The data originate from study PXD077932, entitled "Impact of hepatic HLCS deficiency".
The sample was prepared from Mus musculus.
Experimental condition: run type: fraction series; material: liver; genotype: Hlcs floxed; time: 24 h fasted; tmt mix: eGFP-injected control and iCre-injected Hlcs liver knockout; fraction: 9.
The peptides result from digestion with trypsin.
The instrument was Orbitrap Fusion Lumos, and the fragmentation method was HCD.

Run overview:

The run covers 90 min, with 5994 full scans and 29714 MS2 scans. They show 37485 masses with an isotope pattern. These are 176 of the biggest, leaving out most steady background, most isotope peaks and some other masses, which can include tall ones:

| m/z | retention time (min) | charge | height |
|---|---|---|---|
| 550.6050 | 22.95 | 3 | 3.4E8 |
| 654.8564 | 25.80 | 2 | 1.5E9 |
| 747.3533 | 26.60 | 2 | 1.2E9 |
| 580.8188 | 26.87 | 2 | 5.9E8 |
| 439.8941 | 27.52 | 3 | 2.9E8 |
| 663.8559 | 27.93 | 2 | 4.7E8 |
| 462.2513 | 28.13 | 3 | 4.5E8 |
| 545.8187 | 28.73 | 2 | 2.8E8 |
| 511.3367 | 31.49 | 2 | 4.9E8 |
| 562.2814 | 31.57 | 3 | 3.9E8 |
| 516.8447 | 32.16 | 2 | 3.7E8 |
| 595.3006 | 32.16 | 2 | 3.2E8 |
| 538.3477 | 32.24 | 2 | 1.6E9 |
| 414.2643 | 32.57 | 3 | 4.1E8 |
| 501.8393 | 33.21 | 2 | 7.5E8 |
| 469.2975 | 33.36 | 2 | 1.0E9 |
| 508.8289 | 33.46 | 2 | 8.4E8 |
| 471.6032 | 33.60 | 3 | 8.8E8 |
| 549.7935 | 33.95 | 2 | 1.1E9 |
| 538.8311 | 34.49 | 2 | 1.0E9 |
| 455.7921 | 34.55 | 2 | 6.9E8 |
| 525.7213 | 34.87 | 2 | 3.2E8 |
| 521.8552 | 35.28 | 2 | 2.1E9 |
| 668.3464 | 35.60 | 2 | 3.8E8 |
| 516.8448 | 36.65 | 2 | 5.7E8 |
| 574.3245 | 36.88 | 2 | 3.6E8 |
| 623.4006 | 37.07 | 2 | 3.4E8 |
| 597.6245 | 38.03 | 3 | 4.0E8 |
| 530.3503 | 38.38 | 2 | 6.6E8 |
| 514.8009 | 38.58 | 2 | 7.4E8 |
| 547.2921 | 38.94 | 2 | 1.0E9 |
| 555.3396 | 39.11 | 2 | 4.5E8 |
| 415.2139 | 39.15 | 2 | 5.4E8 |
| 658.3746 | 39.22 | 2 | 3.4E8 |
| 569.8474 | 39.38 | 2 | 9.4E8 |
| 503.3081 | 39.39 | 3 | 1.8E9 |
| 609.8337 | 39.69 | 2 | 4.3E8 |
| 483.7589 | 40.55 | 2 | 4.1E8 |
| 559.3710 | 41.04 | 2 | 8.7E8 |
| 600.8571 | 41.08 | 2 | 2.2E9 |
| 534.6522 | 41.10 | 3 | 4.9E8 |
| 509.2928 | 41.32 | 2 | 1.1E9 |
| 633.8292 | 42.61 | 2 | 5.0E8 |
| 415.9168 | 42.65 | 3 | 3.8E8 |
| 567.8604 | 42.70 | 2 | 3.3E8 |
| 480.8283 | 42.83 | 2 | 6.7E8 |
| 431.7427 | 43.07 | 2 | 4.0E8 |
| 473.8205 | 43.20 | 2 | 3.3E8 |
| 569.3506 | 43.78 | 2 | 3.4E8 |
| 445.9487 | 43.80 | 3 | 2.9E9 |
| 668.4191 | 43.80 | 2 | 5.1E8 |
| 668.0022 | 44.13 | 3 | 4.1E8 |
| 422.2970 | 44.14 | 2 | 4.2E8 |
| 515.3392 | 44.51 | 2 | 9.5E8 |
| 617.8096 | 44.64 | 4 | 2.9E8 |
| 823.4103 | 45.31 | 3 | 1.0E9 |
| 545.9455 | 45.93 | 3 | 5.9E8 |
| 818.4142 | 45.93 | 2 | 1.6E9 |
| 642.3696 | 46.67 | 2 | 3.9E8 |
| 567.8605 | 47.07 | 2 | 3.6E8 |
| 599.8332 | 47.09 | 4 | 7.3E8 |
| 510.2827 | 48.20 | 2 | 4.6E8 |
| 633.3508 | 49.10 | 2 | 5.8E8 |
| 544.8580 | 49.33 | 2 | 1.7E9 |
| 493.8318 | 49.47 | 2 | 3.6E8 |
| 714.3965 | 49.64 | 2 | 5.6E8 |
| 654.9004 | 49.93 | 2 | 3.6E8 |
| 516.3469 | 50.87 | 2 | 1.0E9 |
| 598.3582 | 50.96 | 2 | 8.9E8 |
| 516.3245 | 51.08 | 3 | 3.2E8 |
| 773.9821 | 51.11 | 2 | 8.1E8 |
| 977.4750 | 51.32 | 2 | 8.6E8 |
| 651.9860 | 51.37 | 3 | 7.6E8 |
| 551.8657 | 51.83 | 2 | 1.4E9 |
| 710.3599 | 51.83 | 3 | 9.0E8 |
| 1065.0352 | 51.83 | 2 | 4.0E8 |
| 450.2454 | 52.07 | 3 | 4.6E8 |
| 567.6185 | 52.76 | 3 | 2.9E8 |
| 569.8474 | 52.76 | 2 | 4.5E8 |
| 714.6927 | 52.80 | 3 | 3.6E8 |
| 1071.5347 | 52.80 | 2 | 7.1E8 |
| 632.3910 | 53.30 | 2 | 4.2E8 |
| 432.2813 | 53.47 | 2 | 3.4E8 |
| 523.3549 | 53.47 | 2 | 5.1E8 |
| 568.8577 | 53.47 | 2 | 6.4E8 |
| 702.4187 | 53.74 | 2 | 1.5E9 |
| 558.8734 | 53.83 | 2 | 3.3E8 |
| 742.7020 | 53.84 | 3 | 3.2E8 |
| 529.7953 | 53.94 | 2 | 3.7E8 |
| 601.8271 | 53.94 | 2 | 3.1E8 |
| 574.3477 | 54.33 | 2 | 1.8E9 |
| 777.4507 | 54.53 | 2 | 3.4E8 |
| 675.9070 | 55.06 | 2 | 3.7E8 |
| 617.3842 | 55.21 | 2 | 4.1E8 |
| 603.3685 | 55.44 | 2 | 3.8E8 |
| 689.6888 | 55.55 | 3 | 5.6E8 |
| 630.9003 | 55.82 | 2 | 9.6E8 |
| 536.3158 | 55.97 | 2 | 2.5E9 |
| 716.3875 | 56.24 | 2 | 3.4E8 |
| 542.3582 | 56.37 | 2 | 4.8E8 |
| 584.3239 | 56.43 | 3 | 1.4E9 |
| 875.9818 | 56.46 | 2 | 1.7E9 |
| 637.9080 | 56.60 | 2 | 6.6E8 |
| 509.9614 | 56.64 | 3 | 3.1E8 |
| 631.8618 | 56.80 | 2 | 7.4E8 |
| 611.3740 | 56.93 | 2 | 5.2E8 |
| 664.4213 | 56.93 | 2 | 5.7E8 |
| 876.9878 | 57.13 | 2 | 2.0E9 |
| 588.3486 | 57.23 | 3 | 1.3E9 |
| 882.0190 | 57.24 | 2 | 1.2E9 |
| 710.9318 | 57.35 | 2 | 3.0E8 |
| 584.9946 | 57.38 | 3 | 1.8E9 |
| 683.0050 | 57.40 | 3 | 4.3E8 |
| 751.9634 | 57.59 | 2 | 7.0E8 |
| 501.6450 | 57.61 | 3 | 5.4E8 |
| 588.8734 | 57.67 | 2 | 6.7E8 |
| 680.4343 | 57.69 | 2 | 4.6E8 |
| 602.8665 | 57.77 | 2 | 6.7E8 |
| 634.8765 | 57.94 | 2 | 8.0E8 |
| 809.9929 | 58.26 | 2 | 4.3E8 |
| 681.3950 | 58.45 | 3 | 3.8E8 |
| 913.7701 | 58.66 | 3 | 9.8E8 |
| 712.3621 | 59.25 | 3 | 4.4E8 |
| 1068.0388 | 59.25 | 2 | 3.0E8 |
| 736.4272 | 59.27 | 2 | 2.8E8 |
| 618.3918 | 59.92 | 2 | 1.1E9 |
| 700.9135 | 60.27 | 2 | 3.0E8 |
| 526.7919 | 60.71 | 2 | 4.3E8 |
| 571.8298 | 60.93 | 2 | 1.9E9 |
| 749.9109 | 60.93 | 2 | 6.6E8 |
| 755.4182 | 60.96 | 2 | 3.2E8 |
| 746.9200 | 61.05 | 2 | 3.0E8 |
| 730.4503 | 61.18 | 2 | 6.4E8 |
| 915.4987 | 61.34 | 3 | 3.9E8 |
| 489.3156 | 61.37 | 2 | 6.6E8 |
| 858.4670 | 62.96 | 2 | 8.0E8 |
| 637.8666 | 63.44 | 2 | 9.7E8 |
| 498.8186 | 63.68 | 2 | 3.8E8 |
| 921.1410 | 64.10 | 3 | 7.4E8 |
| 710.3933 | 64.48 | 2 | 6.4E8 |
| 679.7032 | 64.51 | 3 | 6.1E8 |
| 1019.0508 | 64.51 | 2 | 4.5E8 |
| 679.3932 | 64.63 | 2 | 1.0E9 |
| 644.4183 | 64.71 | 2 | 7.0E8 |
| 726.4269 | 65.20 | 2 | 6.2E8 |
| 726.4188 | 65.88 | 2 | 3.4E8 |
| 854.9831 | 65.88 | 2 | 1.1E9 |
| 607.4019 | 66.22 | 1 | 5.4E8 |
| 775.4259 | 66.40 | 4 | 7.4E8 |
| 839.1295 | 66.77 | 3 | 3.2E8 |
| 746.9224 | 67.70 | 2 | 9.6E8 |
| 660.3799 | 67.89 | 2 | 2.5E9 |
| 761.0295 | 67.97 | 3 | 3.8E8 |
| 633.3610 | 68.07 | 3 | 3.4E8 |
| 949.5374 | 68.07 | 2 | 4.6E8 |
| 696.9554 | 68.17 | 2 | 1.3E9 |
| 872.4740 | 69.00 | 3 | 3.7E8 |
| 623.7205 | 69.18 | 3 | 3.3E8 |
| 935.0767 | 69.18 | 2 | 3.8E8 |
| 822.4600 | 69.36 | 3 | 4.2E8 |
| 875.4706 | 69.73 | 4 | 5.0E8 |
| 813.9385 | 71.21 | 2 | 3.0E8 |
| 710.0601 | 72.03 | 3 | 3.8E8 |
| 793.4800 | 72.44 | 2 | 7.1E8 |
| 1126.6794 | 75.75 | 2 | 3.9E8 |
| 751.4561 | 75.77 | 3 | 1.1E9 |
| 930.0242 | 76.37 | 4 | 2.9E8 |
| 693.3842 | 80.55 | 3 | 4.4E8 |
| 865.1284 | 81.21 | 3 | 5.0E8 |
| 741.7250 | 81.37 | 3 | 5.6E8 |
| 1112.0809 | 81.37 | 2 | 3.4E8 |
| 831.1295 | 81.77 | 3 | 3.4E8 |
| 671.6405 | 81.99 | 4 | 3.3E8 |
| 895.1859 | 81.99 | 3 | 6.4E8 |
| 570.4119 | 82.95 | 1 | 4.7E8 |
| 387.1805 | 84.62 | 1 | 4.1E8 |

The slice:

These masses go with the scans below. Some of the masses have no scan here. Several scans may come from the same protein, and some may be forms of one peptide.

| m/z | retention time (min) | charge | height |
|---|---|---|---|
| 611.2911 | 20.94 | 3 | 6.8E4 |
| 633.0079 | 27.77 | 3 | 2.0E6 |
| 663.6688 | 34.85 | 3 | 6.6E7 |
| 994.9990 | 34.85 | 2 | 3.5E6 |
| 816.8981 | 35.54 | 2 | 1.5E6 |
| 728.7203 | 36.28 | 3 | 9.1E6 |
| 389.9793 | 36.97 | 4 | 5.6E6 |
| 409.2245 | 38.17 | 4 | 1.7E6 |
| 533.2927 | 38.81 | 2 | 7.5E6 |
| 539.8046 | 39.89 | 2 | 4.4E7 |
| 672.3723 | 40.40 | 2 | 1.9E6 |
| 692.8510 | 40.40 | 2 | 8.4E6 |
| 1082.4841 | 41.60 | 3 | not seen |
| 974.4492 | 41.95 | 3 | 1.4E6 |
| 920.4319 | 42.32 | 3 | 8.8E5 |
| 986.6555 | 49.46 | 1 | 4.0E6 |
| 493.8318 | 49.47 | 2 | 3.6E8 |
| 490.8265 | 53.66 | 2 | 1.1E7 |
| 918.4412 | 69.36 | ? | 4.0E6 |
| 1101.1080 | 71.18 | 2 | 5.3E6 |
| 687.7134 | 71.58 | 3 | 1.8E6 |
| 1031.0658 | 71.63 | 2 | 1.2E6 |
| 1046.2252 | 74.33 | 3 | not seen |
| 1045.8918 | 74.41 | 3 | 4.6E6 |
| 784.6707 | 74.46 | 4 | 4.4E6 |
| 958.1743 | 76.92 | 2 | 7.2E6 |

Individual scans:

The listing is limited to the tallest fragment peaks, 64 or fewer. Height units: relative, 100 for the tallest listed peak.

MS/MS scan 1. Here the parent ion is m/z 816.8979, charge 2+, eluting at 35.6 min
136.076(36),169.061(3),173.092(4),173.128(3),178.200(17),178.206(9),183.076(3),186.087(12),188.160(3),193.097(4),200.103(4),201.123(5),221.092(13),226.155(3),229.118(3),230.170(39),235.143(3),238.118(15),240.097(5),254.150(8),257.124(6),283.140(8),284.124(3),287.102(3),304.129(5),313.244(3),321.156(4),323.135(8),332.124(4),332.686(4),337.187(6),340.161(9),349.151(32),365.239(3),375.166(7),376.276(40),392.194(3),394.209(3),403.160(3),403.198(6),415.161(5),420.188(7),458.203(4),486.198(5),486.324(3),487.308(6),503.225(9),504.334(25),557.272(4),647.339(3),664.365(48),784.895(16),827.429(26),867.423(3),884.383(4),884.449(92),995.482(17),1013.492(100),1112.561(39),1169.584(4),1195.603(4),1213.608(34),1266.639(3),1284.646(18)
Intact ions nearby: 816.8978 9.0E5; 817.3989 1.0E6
Assignments: 136.076 = immonium Y, 173.092 = internal-AT, 173.128 = internal-TV-CO, 186.087 = internal-GQ, 193.097 = a2, 200.103 = internal-QA, 201.123 = internal-TV, 221.092 = b2, 229.118 = internal-VE, 230.170 = whole tag, 257.124 = internal-GQA, 321.156 = a3, 332.124 = b3-NH3, 349.151 = b3, 376.276 = y1, 392.194 = a4, 403.160 = b4-NH3, 420.188 = b4, 486.324 = y2-H2O, 487.308 = y2-NH3, 503.225 = b5-H2O, 504.334 = y2, 647.339 = y3-NH3, 664.365 = y3, 827.429 = y4, 867.423 = y5-NH3, 884.449 = y5, 995.482 = y6-H2O, 1013.492 = y6, 1112.561 = y7, 1195.603 = y8-H2O, 1213.608 = y8, 1266.639 = y9-H2O, 1284.646 = y9
Best hit: YGQATVEGYC(cam)QK(tmt) (very high, 99%)
Source protein: Phosphoacetylglucosamine mutase (Pgm3, Q9CYR6)

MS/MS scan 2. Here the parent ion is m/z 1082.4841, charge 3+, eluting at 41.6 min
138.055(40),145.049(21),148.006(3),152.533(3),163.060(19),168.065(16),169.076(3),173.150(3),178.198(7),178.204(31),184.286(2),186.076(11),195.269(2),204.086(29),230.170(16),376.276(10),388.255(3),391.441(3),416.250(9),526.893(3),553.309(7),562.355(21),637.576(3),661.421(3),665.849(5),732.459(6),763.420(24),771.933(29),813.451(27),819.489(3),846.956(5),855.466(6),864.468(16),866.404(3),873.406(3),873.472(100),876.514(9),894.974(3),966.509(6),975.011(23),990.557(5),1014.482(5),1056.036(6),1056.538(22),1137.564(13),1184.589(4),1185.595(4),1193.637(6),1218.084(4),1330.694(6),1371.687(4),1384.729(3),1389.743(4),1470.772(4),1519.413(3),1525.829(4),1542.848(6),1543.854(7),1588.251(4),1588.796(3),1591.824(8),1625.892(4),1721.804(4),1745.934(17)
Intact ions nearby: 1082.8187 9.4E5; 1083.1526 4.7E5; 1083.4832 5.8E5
Assignments: 138.055 = HexNAc fragment oxonium, 168.065 = HexNAc-2H2O oxonium, 186.076 = HexNAc-H2O oxonium, 204.086 = HexNAc oxonium, 230.170 = whole tag, 376.276 = y1, 388.255 = a1, 416.250 = b1, 553.309 = b2, 562.355 = y2, 661.421 = y3, 732.459 = y4, 771.933 = Y0++, 819.489 = y5, 873.472 = Y1++, 876.514 = y6, 975.011 = Y2++, 990.557 = y7, 1056.036 = Y3++, 1218.084 = Y5++, 1542.848 = Y0, 1543.854 = Y0 iso1, 1745.934 = Y1
Best hit: (tmt)-WHN(HexNAc2Hex8)GSAVWK(tmt) (high, 90%)
Source protein: Steryl-sulfatase (Sts, P50427)

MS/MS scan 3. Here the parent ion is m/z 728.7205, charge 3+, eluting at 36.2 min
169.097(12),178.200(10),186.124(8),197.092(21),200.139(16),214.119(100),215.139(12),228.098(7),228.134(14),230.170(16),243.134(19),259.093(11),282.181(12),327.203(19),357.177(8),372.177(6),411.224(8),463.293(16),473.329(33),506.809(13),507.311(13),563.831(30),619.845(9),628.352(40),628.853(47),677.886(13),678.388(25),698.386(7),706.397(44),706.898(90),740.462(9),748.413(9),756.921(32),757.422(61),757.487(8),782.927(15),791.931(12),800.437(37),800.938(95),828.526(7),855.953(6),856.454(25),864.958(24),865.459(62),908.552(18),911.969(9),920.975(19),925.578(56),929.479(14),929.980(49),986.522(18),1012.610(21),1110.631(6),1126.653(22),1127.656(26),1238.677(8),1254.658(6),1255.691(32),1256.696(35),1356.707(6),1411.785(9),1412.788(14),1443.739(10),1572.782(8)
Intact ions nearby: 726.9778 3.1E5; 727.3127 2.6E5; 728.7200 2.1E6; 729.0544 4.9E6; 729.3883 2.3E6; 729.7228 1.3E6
Assignments: 169.097 = internal-PA, 186.124 = a2, 197.092 = b2-NH3, 200.139 = internal-NL-CO, 214.119 = b2, 215.139 = internal-LE-CO, 228.134 = internal-NL, 230.170 = whole tag, 243.134 = internal-LE, 259.093 = internal-EE, 327.203 = b3, 357.177 = internal-NLE, 372.177 = internal-LEE, 463.293 = y7++, 473.329 = y2, 506.809 = y8++, 507.311 = y8++ iso1, 563.831 = y9++, 628.352 = y10++, 628.853 = y10++ iso1, 677.886 = y11++, 706.397 = y12++, 740.462 = y5-NH3, 748.413 = y13-NH3++, 756.921 = y13++, 757.487 = y5, 791.931 = y14-NH3++, 800.437 = y14++, 828.526 = y6, 855.953 = y15-H2O++, 864.958 = y15++, 908.552 = y7-NH3, 925.578 = y7, 929.479 = y16++, 1012.610 = y8, 1126.653 = y9, 1127.656 = y9 iso1, 1238.677 = y10-NH3, 1255.691 = y10, 1256.696 = y10 iso1, 1411.785 = y12, 1412.788 = y12 iso1
Best hit: VNLEESTGVENSPAGARPK(tmt) (very high, 99%)
Source protein: Sec1 family domain-containing protein 1 (Scfd1, Q8BRF7)

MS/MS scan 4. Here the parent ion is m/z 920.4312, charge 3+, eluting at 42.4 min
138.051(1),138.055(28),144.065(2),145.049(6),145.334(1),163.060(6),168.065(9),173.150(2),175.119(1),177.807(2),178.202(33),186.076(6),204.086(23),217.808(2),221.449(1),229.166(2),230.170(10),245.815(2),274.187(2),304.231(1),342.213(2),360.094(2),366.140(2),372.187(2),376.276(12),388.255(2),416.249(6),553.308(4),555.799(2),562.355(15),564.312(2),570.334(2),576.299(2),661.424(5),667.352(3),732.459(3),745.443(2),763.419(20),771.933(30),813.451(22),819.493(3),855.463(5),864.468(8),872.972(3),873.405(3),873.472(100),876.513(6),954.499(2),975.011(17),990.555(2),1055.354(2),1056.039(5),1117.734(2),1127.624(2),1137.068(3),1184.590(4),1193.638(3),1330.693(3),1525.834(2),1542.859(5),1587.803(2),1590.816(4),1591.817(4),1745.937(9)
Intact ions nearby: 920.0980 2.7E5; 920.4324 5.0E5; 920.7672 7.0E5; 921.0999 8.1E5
Assignments: 138.055 = HexNAc fragment oxonium, 144.065 = HexNAc fragment oxonium, 168.065 = HexNAc-2H2O oxonium, 186.076 = HexNAc-H2O oxonium, 204.086 = HexNAc oxonium, 230.170 = whole tag, 366.140 = HexHexNAc oxonium, 376.276 = y1, 388.255 = a1, 416.249 = b1, 553.308 = b2, 555.799 = y8-NH3++, 562.355 = y2, 564.312 = y8++, 661.424 = y3, 667.352 = b3, 732.459 = y4, 771.933 = Y0++, 819.493 = y5, 873.472 = Y1++, 876.513 = y6, 975.011 = Y2++, 990.555 = y7, 1056.039 = Y3++, 1127.624 = y8, 1137.068 = Y4++, 1542.859 = Y0, 1745.937 = Y1
Best hit: (tmt)-WHN(HexNAc2Hex5)GSAVWK(tmt) (high, 90%)
Source protein: Steryl-sulfatase (Sts, P50427)

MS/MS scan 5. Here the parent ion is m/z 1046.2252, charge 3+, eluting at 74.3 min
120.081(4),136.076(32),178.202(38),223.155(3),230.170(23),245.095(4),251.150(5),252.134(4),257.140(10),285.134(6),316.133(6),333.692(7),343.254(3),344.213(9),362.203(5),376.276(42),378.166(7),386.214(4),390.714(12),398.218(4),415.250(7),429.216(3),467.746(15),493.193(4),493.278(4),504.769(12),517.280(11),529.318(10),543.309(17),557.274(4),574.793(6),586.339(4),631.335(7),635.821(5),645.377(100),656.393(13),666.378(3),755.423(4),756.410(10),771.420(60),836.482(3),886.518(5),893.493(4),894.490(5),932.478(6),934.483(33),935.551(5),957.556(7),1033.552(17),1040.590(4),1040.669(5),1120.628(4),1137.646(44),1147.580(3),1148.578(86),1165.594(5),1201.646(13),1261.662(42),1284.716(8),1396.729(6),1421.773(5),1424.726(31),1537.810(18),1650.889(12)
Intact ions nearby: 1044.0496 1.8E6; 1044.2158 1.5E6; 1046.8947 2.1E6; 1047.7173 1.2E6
Assignments: 120.081 = immonium F, 136.076 = immonium Y, 223.155 = internal-IH-CO, 230.170 = whole tag, 245.095 = internal-PM(ox), 251.150 = internal-IH, 257.140 = internal-HF-CO, 285.134 = internal-HF, 316.133 = internal-PM(ox)A, 344.213 = b1, 376.276 = y1, 378.166 = internal-DYV, 398.218 = internal-IHF, 415.250 = b2, 429.216 = internal-PM(ox)AL, 493.193 = internal-DYVD, 543.309 = b3, 557.274 = internal-PM(ox)ALQ, 645.377 = y4, 656.393 = b4, 755.423 = y5-H2O, 756.410 = y5-NH3, 771.420 = b5, 886.518 = y6, 934.483 = b6, 957.556 = y7, 1033.552 = b7, 1040.590 = y8-CH4SO, 1137.646 = y9-CH4SO, 1148.578 = b8, 1201.646 = y9, 1261.662 = b9, 1284.716 = y10-CH4SO, 1396.729 = y22++, 1421.773 = y11-CH4SO, 1424.726 = b10, 1537.810 = b11, 1650.889 = b12
Best hit: (tmt)-NAQLDYVDLYIIHFPM(ox)ALQPGDK(tmt) selected as M+1 (high, 95%)
Source protein: 3-alpha-hydroxysteroid dehydrogenase type 1 (Akr1c14, Q91WT7)

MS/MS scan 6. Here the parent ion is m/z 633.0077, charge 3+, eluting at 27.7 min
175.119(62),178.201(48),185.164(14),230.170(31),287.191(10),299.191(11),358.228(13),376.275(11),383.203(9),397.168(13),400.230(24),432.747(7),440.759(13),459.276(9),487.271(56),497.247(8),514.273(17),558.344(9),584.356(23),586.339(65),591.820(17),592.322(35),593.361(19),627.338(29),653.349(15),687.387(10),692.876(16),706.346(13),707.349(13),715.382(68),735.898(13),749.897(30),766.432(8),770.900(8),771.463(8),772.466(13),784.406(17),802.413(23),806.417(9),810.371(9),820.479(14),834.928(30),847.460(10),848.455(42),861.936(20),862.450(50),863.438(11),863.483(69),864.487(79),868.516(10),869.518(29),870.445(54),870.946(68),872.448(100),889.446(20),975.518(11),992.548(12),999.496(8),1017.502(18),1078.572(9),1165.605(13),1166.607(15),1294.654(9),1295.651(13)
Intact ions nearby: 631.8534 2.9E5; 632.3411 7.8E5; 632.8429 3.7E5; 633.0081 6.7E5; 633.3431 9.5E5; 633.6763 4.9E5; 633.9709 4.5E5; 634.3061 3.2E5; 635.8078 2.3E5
Assignments: 175.119 = y1, 230.170 = whole tag, 287.191 = b1, 358.228 = b2, 383.203 = y3-NH3, 400.230 = y3, 440.759 = y7++, 459.276 = a3, 487.271 = b3, 497.247 = y4-NH3, 514.273 = y4, 558.344 = a4, 586.339 = b4, 591.820 = y10++, 653.349 = y5-NH3, 687.387 = a5, 715.382 = b5, 766.432 = y6-NH3, 784.406 = b6-H2O, 802.413 = b6, 863.483 = y7-NH3, 889.446 = b7, 999.496 = b8-H2O, 1017.502 = b8, 1078.572 = y9-NH3, 1165.605 = y10-NH3, 1166.607 = y10-NH3 iso1, 1294.654 = y11-NH3, 1295.651 = y11-NH3 iso1
Best hit: (tmt)-GAEVESSQPLRNPQR (very high, 99%)
Source protein: Cation-independent mannose-6-phosphate receptor (Igf2r, Q07113)

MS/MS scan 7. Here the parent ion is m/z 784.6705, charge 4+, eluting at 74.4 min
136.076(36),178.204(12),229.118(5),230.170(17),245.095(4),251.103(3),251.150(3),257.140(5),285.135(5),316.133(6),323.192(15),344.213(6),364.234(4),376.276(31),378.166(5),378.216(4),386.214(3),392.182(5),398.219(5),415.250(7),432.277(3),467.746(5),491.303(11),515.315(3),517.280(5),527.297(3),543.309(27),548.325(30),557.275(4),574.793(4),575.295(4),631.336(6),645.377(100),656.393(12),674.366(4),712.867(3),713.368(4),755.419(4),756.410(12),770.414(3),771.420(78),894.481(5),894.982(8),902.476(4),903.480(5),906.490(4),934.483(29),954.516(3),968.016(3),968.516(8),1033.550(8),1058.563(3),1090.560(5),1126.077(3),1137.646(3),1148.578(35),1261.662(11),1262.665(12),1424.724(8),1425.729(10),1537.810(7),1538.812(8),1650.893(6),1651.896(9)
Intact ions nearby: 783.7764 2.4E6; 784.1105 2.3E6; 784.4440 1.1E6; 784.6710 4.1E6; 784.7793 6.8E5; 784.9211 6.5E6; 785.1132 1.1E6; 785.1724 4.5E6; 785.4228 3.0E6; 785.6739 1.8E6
Assignments: 136.076 = immonium Y, 229.118 = internal-LD, 230.170 = whole tag, 245.095 = internal-PM(ox), 251.150 = internal-IH, 257.140 = internal-HF-CO, 285.135 = internal-HF, 316.133 = internal-PM(ox)A, 323.192 = y4++, 344.213 = b1, 364.234 = internal-IIH, 376.276 = y1, 378.166 = internal-DYV, 378.216 = y5-H2O++, 392.182 = internal-LDY, 398.219 = internal-IHF, 415.250 = b2, 491.303 = y2, 515.315 = a3, 527.297 = internal-YIIH, 543.309 = b3, 548.325 = y3, 557.275 = internal-PM(ox)ALQ, 645.377 = y4, 656.393 = b4, 755.419 = y5-H2O, 756.410 = y5-NH3, 771.420 = b5, 894.481 = b13++, 894.982 = b13++ iso1, 906.490 = a6, 934.483 = b6, 968.016 = b14++, 1033.550 = b7, 1137.646 = y9-CH4SO, 1148.578 = b8, 1261.662 = b9, 1262.665 = b9 iso1, 1424.724 = b10, 1425.729 = b10 iso1, 1537.810 = b11, 1538.812 = b11 iso1, 1650.893 = b12, 1651.896 = b12 iso1
Best hit: (tmt)-NAQLDYVDLYIIHFPM(ox)ALQPGDK(tmt) (very high, 99%)
Source protein: 3-alpha-hydroxysteroid dehydrogenase type 1 (Akr1c14, Q91WT7)

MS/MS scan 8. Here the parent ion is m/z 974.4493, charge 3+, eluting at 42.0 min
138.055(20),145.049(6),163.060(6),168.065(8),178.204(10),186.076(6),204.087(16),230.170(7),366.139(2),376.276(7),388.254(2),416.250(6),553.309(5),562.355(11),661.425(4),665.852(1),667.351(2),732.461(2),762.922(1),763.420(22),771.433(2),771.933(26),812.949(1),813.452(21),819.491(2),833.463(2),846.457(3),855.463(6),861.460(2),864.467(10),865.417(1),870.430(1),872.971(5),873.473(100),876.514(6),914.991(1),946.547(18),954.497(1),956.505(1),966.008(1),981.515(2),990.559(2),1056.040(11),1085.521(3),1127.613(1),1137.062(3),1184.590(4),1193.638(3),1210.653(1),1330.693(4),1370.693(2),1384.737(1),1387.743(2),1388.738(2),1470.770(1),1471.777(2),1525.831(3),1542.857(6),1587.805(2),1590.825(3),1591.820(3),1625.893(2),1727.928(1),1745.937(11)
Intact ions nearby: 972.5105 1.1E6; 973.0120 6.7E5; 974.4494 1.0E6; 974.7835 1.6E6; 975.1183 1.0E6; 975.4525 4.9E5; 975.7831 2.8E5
Assignments: 138.055 = HexNAc fragment oxonium, 168.065 = HexNAc-2H2O oxonium, 186.076 = HexNAc-H2O oxonium, 204.087 = HexNAc oxonium, 230.170 = whole tag, 366.139 = HexHexNAc oxonium, 376.276 = y1, 388.254 = a1, 416.250 = b1, 553.309 = b2, 562.355 = y2, 661.425 = y3, 667.351 = b3, 732.461 = y4, 771.933 = Y0++, 819.491 = y5, 865.417 = b6-NH3, 873.473 = Y1++, 876.514 = y6, 981.515 = b7, 990.559 = y7, 1056.040 = Y3++, 1127.613 = y8, 1137.062 = Y4++, 1542.857 = Y0, 1745.937 = Y1
Best hit: (tmt)-WHN(HexNAc2Hex6)GSAVWK(tmt) (high, 90%)
Source protein: Steryl-sulfatase (Sts, P50427)

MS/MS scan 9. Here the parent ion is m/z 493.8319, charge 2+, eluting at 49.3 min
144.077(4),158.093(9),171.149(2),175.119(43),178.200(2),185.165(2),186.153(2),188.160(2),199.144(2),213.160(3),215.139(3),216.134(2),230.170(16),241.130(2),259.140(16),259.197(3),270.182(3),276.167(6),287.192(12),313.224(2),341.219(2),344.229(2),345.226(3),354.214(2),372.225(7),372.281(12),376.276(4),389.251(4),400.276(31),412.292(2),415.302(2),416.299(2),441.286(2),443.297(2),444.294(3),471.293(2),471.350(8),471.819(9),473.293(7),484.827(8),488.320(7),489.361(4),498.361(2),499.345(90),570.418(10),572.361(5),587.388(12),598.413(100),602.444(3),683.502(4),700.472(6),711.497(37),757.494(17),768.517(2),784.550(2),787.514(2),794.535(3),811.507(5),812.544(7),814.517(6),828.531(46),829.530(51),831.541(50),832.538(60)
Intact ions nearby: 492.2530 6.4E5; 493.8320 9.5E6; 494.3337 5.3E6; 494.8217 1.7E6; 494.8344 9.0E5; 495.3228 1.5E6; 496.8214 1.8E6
Assignments: 158.093 = y1-NH3, 171.149 = internal-VV-CO, 175.119 = y1, 185.165 = internal-IV-CO, 199.144 = internal-VV, 213.160 = internal-IV, 215.139 = internal-LT, 230.170 = whole tag, 259.140 = y2-NH3, 259.197 = a1, 276.167 = y2, 287.192 = b1, 372.225 = y3-NH3, 372.281 = a2, 389.251 = y3, 400.276 = b2, 471.293 = y4-NH3, 471.350 = a3, 484.827 = p-H2O++, 488.320 = y4, 499.345 = b3, 570.418 = a4, 587.388 = y5, 598.413 = b4, 683.502 = a5, 700.472 = y6, 711.497 = b5, 784.550 = a6, 794.535 = b6-H2O, 812.544 = b6
Best hit: (tmt)-GIVVLTR (high, 95%)
Source protein: 3-alpha-hydroxysteroid dehydrogenase type 1 (Akr1c14, Q91WT7)

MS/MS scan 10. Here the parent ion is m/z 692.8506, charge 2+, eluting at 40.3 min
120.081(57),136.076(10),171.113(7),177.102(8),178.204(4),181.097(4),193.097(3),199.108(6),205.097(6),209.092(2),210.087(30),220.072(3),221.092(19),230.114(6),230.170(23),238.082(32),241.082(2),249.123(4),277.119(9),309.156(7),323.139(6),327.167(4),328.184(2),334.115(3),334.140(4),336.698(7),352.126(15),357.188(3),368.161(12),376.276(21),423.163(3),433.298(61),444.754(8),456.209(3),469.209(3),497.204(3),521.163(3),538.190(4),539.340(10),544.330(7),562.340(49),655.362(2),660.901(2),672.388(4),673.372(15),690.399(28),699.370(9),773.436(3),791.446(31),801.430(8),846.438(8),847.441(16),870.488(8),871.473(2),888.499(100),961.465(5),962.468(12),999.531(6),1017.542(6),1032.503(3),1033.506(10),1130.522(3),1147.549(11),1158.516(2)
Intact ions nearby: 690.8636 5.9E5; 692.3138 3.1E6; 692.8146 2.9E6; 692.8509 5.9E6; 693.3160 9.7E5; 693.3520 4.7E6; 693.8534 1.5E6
Assignments: 120.081 = immonium F, 136.076 = immonium Y, 171.113 = internal-PT-CO, 177.102 = internal-GF-CO, 181.097 = internal-PT-H2O, 193.097 = a2, 199.108 = internal-PT, 205.097 = internal-GF, 221.092 = b2, 230.114 = internal-TQ, 230.170 = whole tag, 249.123 = internal-FE-CO, 277.119 = internal-FE, 309.156 = internal-PTQ-H2O, 327.167 = internal-PTQ, 334.140 = internal-GFE, 368.161 = b3, 376.276 = y1, 433.298 = y2, 444.754 = y6++, 456.209 = internal-EPTQ, 469.209 = a4, 497.204 = b4, 544.330 = y3-H2O, 562.340 = y3, 672.388 = y4-H2O, 673.372 = y4-NH3, 690.399 = y4, 773.436 = y5-H2O, 791.446 = y5, 870.488 = y6-H2O, 871.473 = y6-NH3, 888.499 = y6, 999.531 = y7-H2O, 1017.542 = y7
Best hit: YGFEPTQEGK(tmt) (very high, 99%)
Source protein: Large ribosomal subunit protein mL41 (Mrpl41, Q9CQN7)

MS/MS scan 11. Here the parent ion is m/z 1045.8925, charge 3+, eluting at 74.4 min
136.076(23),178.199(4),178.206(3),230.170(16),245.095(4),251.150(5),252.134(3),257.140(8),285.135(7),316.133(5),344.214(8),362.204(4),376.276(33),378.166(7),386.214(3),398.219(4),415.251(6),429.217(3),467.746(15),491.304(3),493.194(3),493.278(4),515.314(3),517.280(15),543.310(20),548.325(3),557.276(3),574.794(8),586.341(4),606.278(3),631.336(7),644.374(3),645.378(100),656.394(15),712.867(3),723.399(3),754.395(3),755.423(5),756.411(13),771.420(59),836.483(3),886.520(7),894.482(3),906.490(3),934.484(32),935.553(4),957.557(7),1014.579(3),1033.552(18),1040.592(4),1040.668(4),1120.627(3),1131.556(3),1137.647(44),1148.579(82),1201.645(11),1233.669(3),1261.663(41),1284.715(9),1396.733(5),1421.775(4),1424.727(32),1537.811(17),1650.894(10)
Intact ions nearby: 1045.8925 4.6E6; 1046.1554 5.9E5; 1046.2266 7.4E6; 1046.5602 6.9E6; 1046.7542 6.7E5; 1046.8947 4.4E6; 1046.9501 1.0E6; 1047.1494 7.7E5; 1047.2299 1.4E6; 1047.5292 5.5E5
Same neutral mass as scan 7, at another charge and at about the same time. Shared peaks include scan 7's b10, b11, b12, b13++, y1, y2, y3 and y4.
Assignments: 136.076 = immonium Y, 230.170 = whole tag, 245.095 = internal-PM(ox), 251.150 = internal-IH, 257.140 = internal-HF-CO, 285.135 = internal-HF, 316.133 = internal-PM(ox)A, 344.214 = b1, 376.276 = y1, 378.166 = internal-DYV, 398.219 = internal-IHF, 415.251 = b2, 429.217 = internal-PM(ox)AL, 491.304 = y2, 493.194 = internal-DYVD, 515.314 = a3, 543.310 = b3, 548.325 = y3, 557.276 = internal-PM(ox)ALQ, 645.378 = y4, 656.394 = b4, 754.395 = b5-NH3, 755.423 = y5-H2O, 756.411 = y5-NH3, 771.420 = b5, 886.520 = y6, 894.482 = b13++, 906.490 = a6, 934.484 = b6, 957.557 = y7, 1033.552 = b7, 1040.592 = y8-CH4SO, 1131.556 = b8-NH3, 1137.647 = y9-CH4SO, 1148.579 = b8, 1201.645 = y9, 1233.669 = a9, 1261.663 = b9, 1284.715 = y10-CH4SO, 1396.733 = y22++, 1421.775 = y11-CH4SO, 1424.727 = b10, 1537.811 = b11, 1650.894 = b12
Best hit: (tmt)-NAQLDYVDLYIIHFPM(ox)ALQPGDK(tmt) (very high, 99%)
Source protein: 3-alpha-hydroxysteroid dehydrogenase type 1 (Akr1c14, Q91WT7)

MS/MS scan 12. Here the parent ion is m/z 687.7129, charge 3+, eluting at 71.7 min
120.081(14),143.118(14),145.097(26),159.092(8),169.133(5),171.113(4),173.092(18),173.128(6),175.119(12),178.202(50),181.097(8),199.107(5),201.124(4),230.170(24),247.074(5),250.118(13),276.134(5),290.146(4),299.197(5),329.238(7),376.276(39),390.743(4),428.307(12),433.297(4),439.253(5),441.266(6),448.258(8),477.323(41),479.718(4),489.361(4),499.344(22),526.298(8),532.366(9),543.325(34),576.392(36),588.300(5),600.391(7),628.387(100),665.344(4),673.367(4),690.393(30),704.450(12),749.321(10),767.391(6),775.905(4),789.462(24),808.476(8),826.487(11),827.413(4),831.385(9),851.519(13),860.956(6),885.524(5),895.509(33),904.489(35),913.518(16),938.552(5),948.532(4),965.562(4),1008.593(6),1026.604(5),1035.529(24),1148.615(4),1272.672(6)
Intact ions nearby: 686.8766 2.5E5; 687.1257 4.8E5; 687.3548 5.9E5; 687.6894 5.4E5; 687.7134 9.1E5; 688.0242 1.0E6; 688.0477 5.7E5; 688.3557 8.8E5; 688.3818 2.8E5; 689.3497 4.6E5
Assignments: 120.081 = immonium F, 143.118 = internal-VA-CO, 171.113 = internal-VA, 173.128 = internal-SL-CO, 175.119 = y1, 181.097 = internal-PT-H2O, 199.107 = internal-PT, 201.124 = internal-SL, 230.170 = whole tag, 247.074 = internal-MD, 329.238 = b1, 428.307 = b2, 499.344 = b3, 526.298 = y5-NH3, 543.325 = y5, 600.391 = a4, 628.387 = b4, 673.367 = y6-NH3, 690.393 = y6, 789.462 = y7, 808.476 = b6-H2O, 826.487 = b6, 885.524 = a7, 895.509 = b7-H2O, 904.489 = y8, 913.518 = b7, 1008.593 = b8-H2O, 1026.604 = b8, 1035.529 = y9, 1148.615 = y10, 1272.672 = b10
Best hit: (tmt)-VVAEPTSLMDVFPTVAR (very high, 99%)
Source protein: Steryl-sulfatase (Sts, P50427)

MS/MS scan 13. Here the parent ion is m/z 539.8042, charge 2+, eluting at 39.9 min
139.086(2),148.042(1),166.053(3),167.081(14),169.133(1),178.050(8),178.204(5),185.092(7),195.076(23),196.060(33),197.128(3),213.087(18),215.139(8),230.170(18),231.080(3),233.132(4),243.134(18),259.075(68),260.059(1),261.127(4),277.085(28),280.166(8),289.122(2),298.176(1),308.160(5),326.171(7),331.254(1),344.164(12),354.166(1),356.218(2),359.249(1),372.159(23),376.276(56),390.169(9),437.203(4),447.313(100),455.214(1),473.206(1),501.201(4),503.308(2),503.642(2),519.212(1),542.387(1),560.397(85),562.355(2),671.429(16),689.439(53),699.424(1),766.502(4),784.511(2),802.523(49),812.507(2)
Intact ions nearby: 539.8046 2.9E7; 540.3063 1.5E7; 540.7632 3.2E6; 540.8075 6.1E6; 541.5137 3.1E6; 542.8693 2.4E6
Assignments: 213.087 = b2-CH4SO, 215.139 = internal-LE-CO, 230.170 = whole tag, 233.132 = internal-M(ox)L-CO, 243.134 = internal-LE, 259.075 = b2-H2O, 261.127 = internal-M(ox)L, 277.085 = b2, 326.171 = b3-CH4SO, 356.218 = internal-LEL, 359.249 = y1-NH3, 372.159 = b3-H2O, 376.276 = y1, 390.169 = b3, 447.313 = y2, 455.214 = b4-CH4SO, 501.201 = b4-H2O, 519.212 = b4, 542.387 = y3-H2O, 560.397 = y3, 671.429 = y4-H2O, 689.439 = y4, 784.511 = y5-H2O, 802.523 = y5
Best hit: EM(ox)LELAK(tmt) (very high, 99%)
Source protein: 26S proteasome non-ATPase regulatory subunit 14 (Psmd14, O35593)

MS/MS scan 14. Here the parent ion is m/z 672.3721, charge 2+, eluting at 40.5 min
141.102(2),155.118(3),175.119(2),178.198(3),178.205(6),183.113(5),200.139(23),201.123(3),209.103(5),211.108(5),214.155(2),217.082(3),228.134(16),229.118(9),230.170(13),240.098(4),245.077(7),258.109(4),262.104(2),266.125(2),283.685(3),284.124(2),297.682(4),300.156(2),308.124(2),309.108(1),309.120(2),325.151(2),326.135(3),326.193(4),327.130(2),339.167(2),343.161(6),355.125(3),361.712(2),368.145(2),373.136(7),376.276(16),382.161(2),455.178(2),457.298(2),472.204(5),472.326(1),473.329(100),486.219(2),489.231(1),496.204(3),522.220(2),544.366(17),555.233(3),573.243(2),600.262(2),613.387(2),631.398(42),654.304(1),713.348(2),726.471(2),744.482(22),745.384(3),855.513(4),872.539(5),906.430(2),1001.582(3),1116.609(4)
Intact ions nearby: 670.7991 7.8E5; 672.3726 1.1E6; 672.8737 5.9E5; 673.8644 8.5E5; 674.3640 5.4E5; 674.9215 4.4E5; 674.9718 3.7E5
Assignments: 183.113 = internal-LS-H2O, 200.139 = a2, 201.123 = internal-LS, 211.108 = b2-NH3, 217.082 = internal-DE-CO, 228.134 = b2, 229.118 = internal-LD, 230.170 = whole tag, 240.098 = internal-EQ-H2O, 245.077 = internal-DE, 258.109 = internal-EQ, 325.151 = b3-H2O, 326.135 = b3-NH3, 343.161 = b3, 355.125 = internal-DEQ-H2O, 373.136 = internal-DEQ, 376.276 = y1, 455.178 = b4-NH3, 472.204 = b4, 473.329 = y2, 486.219 = internal-LDEQ, 544.366 = y3, 600.262 = b5, 613.387 = y4-H2O, 631.398 = y4, 713.348 = b6, 726.471 = y5-H2O, 744.482 = y5, 855.513 = y6-NH3, 872.539 = y6, 1001.582 = y7, 1116.609 = y8
Best hit: NLDEQLSAPK(tmt) (very high, 99%)
Source protein: CCR4-NOT transcription complex subunit 1 (Cnot1, Q6ZQ08)

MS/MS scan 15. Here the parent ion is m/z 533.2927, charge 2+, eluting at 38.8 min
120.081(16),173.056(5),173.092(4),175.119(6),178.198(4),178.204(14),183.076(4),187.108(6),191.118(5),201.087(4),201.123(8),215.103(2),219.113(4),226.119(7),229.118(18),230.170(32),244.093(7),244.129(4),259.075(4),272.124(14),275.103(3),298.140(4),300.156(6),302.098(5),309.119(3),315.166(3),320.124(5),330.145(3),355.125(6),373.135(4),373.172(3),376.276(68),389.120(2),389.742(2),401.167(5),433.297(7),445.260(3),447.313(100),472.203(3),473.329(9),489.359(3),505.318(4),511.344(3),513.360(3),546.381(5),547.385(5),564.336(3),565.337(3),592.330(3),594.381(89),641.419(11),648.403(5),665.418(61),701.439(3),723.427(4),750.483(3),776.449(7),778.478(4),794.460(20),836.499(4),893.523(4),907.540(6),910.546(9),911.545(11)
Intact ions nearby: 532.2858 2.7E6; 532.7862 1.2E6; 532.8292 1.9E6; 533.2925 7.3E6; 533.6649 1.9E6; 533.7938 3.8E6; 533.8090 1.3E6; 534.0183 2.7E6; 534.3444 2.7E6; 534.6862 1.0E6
Assignments: 120.081 = immonium F, 173.056 = b2, 173.092 = internal-EA-CO, 183.076 = internal-EA-H2O, 187.108 = internal-DV-CO, 191.118 = internal-AF-CO, 201.087 = internal-EA, 201.123 = internal-VE-CO, 215.103 = internal-DV, 219.113 = internal-AF, 229.118 = internal-VE, 230.170 = whole tag, 244.129 = a3, 272.124 = b3, 300.156 = internal-VEA, 373.172 = a4, 376.276 = y1, 401.167 = b4, 447.313 = y2, 472.203 = b5, 594.381 = y3, 665.418 = y4, 776.449 = y5-H2O, 794.460 = y5, 893.523 = y6
Best hit: GDVEAFAK(tmt) (very high, 99%)
Source protein: Proteasomal ubiquitin receptor ADRM1 (Adrm1, Q9JKV1)

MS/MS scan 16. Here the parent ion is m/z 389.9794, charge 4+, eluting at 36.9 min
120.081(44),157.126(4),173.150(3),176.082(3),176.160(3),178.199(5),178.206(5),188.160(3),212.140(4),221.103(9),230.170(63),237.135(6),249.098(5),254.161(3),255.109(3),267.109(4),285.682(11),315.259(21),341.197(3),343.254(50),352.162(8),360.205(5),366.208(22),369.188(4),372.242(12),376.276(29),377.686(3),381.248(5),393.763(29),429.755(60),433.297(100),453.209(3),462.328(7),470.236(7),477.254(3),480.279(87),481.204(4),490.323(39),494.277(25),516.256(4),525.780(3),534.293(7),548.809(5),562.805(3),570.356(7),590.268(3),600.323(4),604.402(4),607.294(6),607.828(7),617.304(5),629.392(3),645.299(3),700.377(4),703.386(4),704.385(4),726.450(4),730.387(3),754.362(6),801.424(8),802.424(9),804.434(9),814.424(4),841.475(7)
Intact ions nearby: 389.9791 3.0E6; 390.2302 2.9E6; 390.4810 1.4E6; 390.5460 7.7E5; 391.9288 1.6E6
Assignments: 120.081 = immonium F, 230.170 = whole tag, 249.098 = internal-EH-H2O, 254.161 = internal-PR, 267.109 = internal-EH, 285.682 = y3++, 315.259 = a1, 341.197 = y4-H2O++, 343.254 = b1, 369.188 = internal-PRD, 372.242 = b4++, 376.276 = y1, 429.755 = b5++, 433.297 = y2, 462.328 = a2, 477.254 = y6-NH3++, 490.323 = b2, 494.277 = b6++, 516.256 = internal-FPRD, 525.780 = y7-NH3++, 534.293 = y7++, 562.805 = b7++, 570.356 = y3, 607.828 = y8++, 726.450 = b4-NH3, 814.424 = y5, 841.475 = b5-NH3
Best hit: (tmt)-LFPRDEHGK(tmt) (very high, 99%)
Source protein: 3-alpha-hydroxysteroid dehydrogenase type 1 (Akr1c14, Q91WT7)

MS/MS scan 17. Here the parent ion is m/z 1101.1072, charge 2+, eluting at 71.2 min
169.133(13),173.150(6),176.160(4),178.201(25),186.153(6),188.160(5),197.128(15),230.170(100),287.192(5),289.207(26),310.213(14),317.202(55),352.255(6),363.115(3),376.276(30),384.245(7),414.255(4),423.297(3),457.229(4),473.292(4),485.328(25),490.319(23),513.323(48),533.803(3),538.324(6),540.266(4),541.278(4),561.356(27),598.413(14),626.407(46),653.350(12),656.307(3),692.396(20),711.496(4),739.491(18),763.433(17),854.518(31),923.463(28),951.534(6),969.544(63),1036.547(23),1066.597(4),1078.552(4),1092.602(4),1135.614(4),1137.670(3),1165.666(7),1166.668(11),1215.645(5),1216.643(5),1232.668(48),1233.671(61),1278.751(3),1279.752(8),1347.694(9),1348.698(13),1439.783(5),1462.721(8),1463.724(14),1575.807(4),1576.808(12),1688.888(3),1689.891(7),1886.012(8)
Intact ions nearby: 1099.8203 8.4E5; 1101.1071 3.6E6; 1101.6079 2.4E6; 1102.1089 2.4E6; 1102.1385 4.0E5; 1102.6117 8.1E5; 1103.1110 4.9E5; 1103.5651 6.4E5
Assignments: 169.133 = internal-PV-CO, 197.128 = internal-PV, 230.170 = whole tag, 289.207 = a1, 310.213 = internal-PVL, 317.202 = b1, 363.115 = internal-C(cam)AM, 376.276 = y1, 414.255 = b2, 423.297 = internal-PVLL, 457.229 = internal-LLDD, 473.292 = y2-NH3, 485.328 = a3, 490.319 = y2, 513.323 = b3, 538.324 = internal-PVLLD, 541.278 = internal-PVLC(cam)A, 561.356 = y3, 598.413 = a4, 626.407 = b4, 653.350 = internal-PVLLDD, 692.396 = y4, 711.496 = a5, 739.491 = b5, 763.433 = y5, 854.518 = b6, 923.463 = y6, 951.534 = b7-H2O, 969.544 = b7, 1036.547 = y7, 1066.597 = b8, 1092.602 = p-NH3++, 1135.614 = y8, 1137.670 = a9, 1165.666 = b9, 1166.668 = b9 iso1, 1215.645 = y9-NH3, 1216.643 = y9-NH3 iso1, 1232.668 = y9, 1233.671 = y9 iso1, 1278.751 = b10, 1347.694 = y10, 1348.698 = y10 iso1, 1462.721 = y11, 1575.807 = y12, 1688.888 = y13
Best hit: (tmt)-SPVLLDDPVLC(cam)AMANK(tmt) (very high, 99%)
Source protein: 3-alpha-hydroxysteroid dehydrogenase type 1 (Akr1c14, Q91WT7)

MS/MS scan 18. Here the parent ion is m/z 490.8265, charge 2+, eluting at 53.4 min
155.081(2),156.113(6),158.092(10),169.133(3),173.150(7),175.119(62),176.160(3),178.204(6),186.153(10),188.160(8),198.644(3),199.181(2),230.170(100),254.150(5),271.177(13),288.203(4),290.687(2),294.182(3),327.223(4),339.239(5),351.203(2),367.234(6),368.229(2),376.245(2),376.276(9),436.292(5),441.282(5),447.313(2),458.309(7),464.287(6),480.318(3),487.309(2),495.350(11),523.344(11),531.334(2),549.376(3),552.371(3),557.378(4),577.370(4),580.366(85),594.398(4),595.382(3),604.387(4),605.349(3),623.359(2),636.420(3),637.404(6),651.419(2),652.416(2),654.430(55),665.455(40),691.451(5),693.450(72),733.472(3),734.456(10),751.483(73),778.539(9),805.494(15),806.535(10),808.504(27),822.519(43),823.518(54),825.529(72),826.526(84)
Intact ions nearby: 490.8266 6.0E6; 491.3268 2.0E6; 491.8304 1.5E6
Assignments: 158.092 = y1-NH3, 175.119 = y1, 230.170 = whole tag, 254.150 = internal-PVG, 271.177 = y2-NH3, 288.203 = y2, 327.223 = b1, 367.234 = internal-PVGL, 441.282 = y4-NH3, 458.309 = y4, 480.318 = internal-PVGLL, 495.350 = a3, 523.344 = b3, 552.371 = a4, 557.378 = y5, 580.366 = b4, 637.404 = y6-NH3, 654.430 = y6, 665.455 = a5, 693.450 = b5, 778.539 = a6, 806.535 = b6
Best hit: (tmt)-PPVGLLR (high, 85%)

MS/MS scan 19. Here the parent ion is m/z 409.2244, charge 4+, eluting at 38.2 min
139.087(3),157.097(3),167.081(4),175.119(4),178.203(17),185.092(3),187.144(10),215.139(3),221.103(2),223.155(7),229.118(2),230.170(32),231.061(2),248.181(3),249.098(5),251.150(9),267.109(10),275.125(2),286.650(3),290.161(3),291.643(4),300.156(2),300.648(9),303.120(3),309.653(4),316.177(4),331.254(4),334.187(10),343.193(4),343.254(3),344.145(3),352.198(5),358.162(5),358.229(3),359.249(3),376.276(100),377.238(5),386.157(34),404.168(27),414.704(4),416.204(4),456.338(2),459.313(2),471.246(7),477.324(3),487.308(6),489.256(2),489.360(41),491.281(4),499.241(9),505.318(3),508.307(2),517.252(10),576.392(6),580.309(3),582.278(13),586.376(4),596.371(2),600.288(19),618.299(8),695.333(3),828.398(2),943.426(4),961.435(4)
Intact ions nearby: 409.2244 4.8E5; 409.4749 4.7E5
Assignments: 157.097 = internal-PS-CO, 167.081 = internal-PS-H2O, 185.092 = internal-PS, 187.144 = internal-IT-CO, 215.139 = internal-IT, 223.155 = internal-HI-CO, 229.118 = internal-ID, 230.170 = whole tag, 231.061 = internal-DD, 249.098 = b2-H2O, 251.150 = internal-HI, 267.109 = b2, 275.125 = internal-HH, 300.648 = b5-H2O++, 309.653 = b5++, 334.187 = internal-HIT-H2O, 344.145 = internal-IDD, 352.198 = internal-HIT, 359.249 = y1-NH3, 376.276 = y1, 386.157 = b3-H2O, 404.168 = b3, 414.704 = b7-H2O++, 489.256 = a4, 489.360 = y2, 499.241 = b4-H2O, 517.252 = b4, 576.392 = y3, 600.288 = b5-H2O, 618.299 = b5, 828.398 = b7-H2O, 943.426 = b8-H2O, 961.435 = b8
Best hit: EHHITIDDPSLK(tmt) (very high, 99%)
Source protein: Protein mono-ADP-ribosyltransferase PARP3 (Parp3, Q3ULW8)

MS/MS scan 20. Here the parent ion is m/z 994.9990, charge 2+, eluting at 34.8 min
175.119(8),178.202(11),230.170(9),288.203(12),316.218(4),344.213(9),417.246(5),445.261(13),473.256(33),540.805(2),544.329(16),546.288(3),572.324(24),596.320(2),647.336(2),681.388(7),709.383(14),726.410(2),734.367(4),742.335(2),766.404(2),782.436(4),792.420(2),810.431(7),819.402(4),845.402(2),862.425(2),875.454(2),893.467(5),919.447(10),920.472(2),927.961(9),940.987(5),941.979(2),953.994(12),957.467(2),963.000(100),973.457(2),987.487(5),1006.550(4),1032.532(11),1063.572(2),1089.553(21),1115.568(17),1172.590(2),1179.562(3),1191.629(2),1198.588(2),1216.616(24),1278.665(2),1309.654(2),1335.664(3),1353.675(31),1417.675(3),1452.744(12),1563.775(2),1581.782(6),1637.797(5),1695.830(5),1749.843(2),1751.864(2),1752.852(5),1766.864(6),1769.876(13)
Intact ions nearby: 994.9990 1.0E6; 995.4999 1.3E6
Assignments: 175.119 = y1, 230.170 = whole tag, 288.203 = y2, 316.218 = a1, 344.213 = b1, 417.246 = y3, 445.261 = a2, 473.256 = b2, 544.329 = a3, 546.288 = y4, 572.324 = b3, 647.336 = y5, 681.388 = a4, 709.383 = b4, 734.367 = y6, 782.436 = a5, 792.420 = b5-H2O, 810.431 = b5, 845.402 = y7-NH3, 862.425 = y7, 893.467 = b6-CH4SO, 919.447 = y8, 957.467 = b6, 963.000 = p-CH4SO++, 1006.550 = b7-CH4SO, 1032.532 = y9, 1063.572 = b8-CH4SO, 1115.568 = y10-CH4SO, 1179.562 = y10, 1191.629 = b9-CH4SO, 1216.616 = y11-CH4SO, 1278.665 = b10-CH4SO, 1353.675 = y12-CH4SO, 1417.675 = y12, 1452.744 = y13-CH4SO, 1581.782 = y14-CH4SO, 1637.797 = b13-CH4SO
Best hit: (tmt)-NEVHTM(ox)LGQSTEEIR (very high, 99%)
Source protein: Apolipoprotein E (Apoe, P08226)

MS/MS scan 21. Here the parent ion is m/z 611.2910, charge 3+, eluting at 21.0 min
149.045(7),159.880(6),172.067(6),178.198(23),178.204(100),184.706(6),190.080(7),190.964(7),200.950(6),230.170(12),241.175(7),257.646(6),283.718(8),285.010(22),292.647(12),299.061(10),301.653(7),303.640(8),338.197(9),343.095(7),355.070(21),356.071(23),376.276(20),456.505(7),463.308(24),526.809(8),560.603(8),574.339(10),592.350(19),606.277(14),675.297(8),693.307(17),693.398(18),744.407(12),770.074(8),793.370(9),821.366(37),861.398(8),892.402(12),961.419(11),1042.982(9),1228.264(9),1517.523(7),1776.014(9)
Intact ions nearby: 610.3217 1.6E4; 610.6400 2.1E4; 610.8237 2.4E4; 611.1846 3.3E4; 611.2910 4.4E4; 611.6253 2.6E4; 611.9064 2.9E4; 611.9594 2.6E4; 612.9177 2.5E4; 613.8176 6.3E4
Assignments: 230.170 = whole tag, 338.197 = y4-H2O++, 376.276 = y1, 463.308 = y2, 574.339 = y3-H2O, 592.350 = y3, 606.277 = b3, 675.297 = b4-H2O, 693.307 = b4, 693.398 = y4, 793.370 = a5, 821.366 = b5, 892.402 = b6, 961.419 = b7-H2O
Best hit: (tmt)-SEC(cam)SQASC(cam)TESK(tmt) (very high, 99%)
Source protein: MORC family CW-type zinc finger protein 3 (Morc3, F7BJB9)

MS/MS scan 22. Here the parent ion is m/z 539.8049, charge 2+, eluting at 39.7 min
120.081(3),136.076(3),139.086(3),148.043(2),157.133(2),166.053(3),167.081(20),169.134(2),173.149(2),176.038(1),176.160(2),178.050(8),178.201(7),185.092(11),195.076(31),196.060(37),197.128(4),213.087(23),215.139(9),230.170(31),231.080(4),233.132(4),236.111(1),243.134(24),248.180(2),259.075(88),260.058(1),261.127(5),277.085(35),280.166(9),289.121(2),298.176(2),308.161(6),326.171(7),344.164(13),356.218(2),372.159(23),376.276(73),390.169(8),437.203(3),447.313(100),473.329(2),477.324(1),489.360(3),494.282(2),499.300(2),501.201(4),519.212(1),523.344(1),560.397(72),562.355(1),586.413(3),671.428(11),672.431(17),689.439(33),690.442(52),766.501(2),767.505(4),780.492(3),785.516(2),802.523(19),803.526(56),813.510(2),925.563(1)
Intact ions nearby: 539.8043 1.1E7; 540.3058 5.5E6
Same precursor as scan 13 and at about the same time. Recurring here: scan 13's b2, b3, b4, y1, y2, y3, y4 and y5.
Assignments: 213.087 = b2-CH4SO, 215.139 = internal-LE-CO, 230.170 = whole tag, 233.132 = internal-M(ox)L-CO, 243.134 = internal-LE, 259.075 = b2-H2O, 261.127 = internal-M(ox)L, 277.085 = b2, 326.171 = b3-CH4SO, 356.218 = internal-LEL, 372.159 = b3-H2O, 376.276 = y1, 390.169 = b3, 447.313 = y2, 501.201 = b4-H2O, 519.212 = b4, 560.397 = y3, 671.428 = y4-H2O, 689.439 = y4, 802.523 = y5
Best hit: EM(ox)LELAK(tmt) (very high, 99%)
Source protein: 26S proteasome non-ATPase regulatory subunit 14 (Psmd14, O35593)

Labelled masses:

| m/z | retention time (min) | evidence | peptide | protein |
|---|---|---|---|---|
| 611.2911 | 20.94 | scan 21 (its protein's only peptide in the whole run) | (tmt)-SEC(cam)SQASC(cam)TESK(tmt) | Morc3 (rests on one peptide) |
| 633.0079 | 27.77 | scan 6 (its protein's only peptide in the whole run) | (tmt)-GAEVESSQPLRNPQR | Igf2r (rests on one peptide) |
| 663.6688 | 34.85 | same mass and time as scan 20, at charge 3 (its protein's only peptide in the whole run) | (tmt)-NEVHTM(ox)LGQSTEEIR | Apoe (rests on one peptide) |
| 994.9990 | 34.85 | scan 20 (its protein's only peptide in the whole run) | (tmt)-NEVHTM(ox)LGQSTEEIR | Apoe (rests on one peptide) |
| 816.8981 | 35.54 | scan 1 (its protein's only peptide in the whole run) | YGQATVEGYC(cam)QK(tmt) | Pgm3 (rests on one peptide) |
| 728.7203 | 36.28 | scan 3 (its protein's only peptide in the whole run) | VNLEESTGVENSPAGARPK(tmt) | Scfd1 (rests on one peptide) |
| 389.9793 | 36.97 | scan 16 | (tmt)-LFPRDEHGK(tmt) | Akr1c14 |
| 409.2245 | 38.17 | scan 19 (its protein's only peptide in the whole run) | EHHITIDDPSLK(tmt) | Parp3 (rests on one peptide) |
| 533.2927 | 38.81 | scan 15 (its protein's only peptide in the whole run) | GDVEAFAK(tmt) | Adrm1 (rests on one peptide) |
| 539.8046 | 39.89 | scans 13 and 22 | EM(ox)LELAK(tmt) | Psmd14 |
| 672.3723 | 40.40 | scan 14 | NLDEQLSAPK(tmt) | Cnot1 |
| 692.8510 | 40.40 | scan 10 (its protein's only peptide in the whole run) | YGFEPTQEGK(tmt) | Mrpl41 (rests on one peptide) |
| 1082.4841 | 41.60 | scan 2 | (tmt)-WHN(HexNAc2Hex8)GSAVWK(tmt) | Sts |
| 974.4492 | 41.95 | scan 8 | (tmt)-WHN(HexNAc2Hex6)GSAVWK(tmt) | Sts |
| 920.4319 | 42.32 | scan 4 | (tmt)-WHN(HexNAc2Hex5)GSAVWK(tmt) | Sts |
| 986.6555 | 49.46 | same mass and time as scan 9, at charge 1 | (tmt)-GIVVLTR | Akr1c14 |
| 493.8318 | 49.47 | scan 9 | (tmt)-GIVVLTR | Akr1c14 |
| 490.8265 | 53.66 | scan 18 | (tmt)-PPVGLLR | - |
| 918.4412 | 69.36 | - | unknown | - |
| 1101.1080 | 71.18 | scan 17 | (tmt)-SPVLLDDPVLC(cam)AMANK(tmt) | Akr1c14 |
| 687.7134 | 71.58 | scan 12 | (tmt)-VVAEPTSLMDVFPTVAR | Sts |
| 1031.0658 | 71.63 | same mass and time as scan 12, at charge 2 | (tmt)-VVAEPTSLMDVFPTVAR | Sts |
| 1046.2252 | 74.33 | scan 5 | (tmt)-NAQLDYVDLYIIHFPM(ox)ALQPGDK(tmt) selected as M+1 | Akr1c14 |
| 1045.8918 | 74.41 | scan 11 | (tmt)-NAQLDYVDLYIIHFPM(ox)ALQPGDK(tmt) | Akr1c14 |
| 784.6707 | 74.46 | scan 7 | (tmt)-NAQLDYVDLYIIHFPM(ox)ALQPGDK(tmt) | Akr1c14 |
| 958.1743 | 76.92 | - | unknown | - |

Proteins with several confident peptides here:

- Scans 2, 4, 8 and 12: 2 peptides of Steryl-sulfatase (Sts, P50427). These scans cover residues 401-417 and 463-471 of its 624 residues.
- Scans 5, 7, 9, 11, 16 and 17: 4 peptides of 3-alpha-hydroxysteroid dehydrogenase type 1 (Akr1c14, Q91WT7). These scans cover residues 105-136, 232-247 and 264-270 of its 323 residues.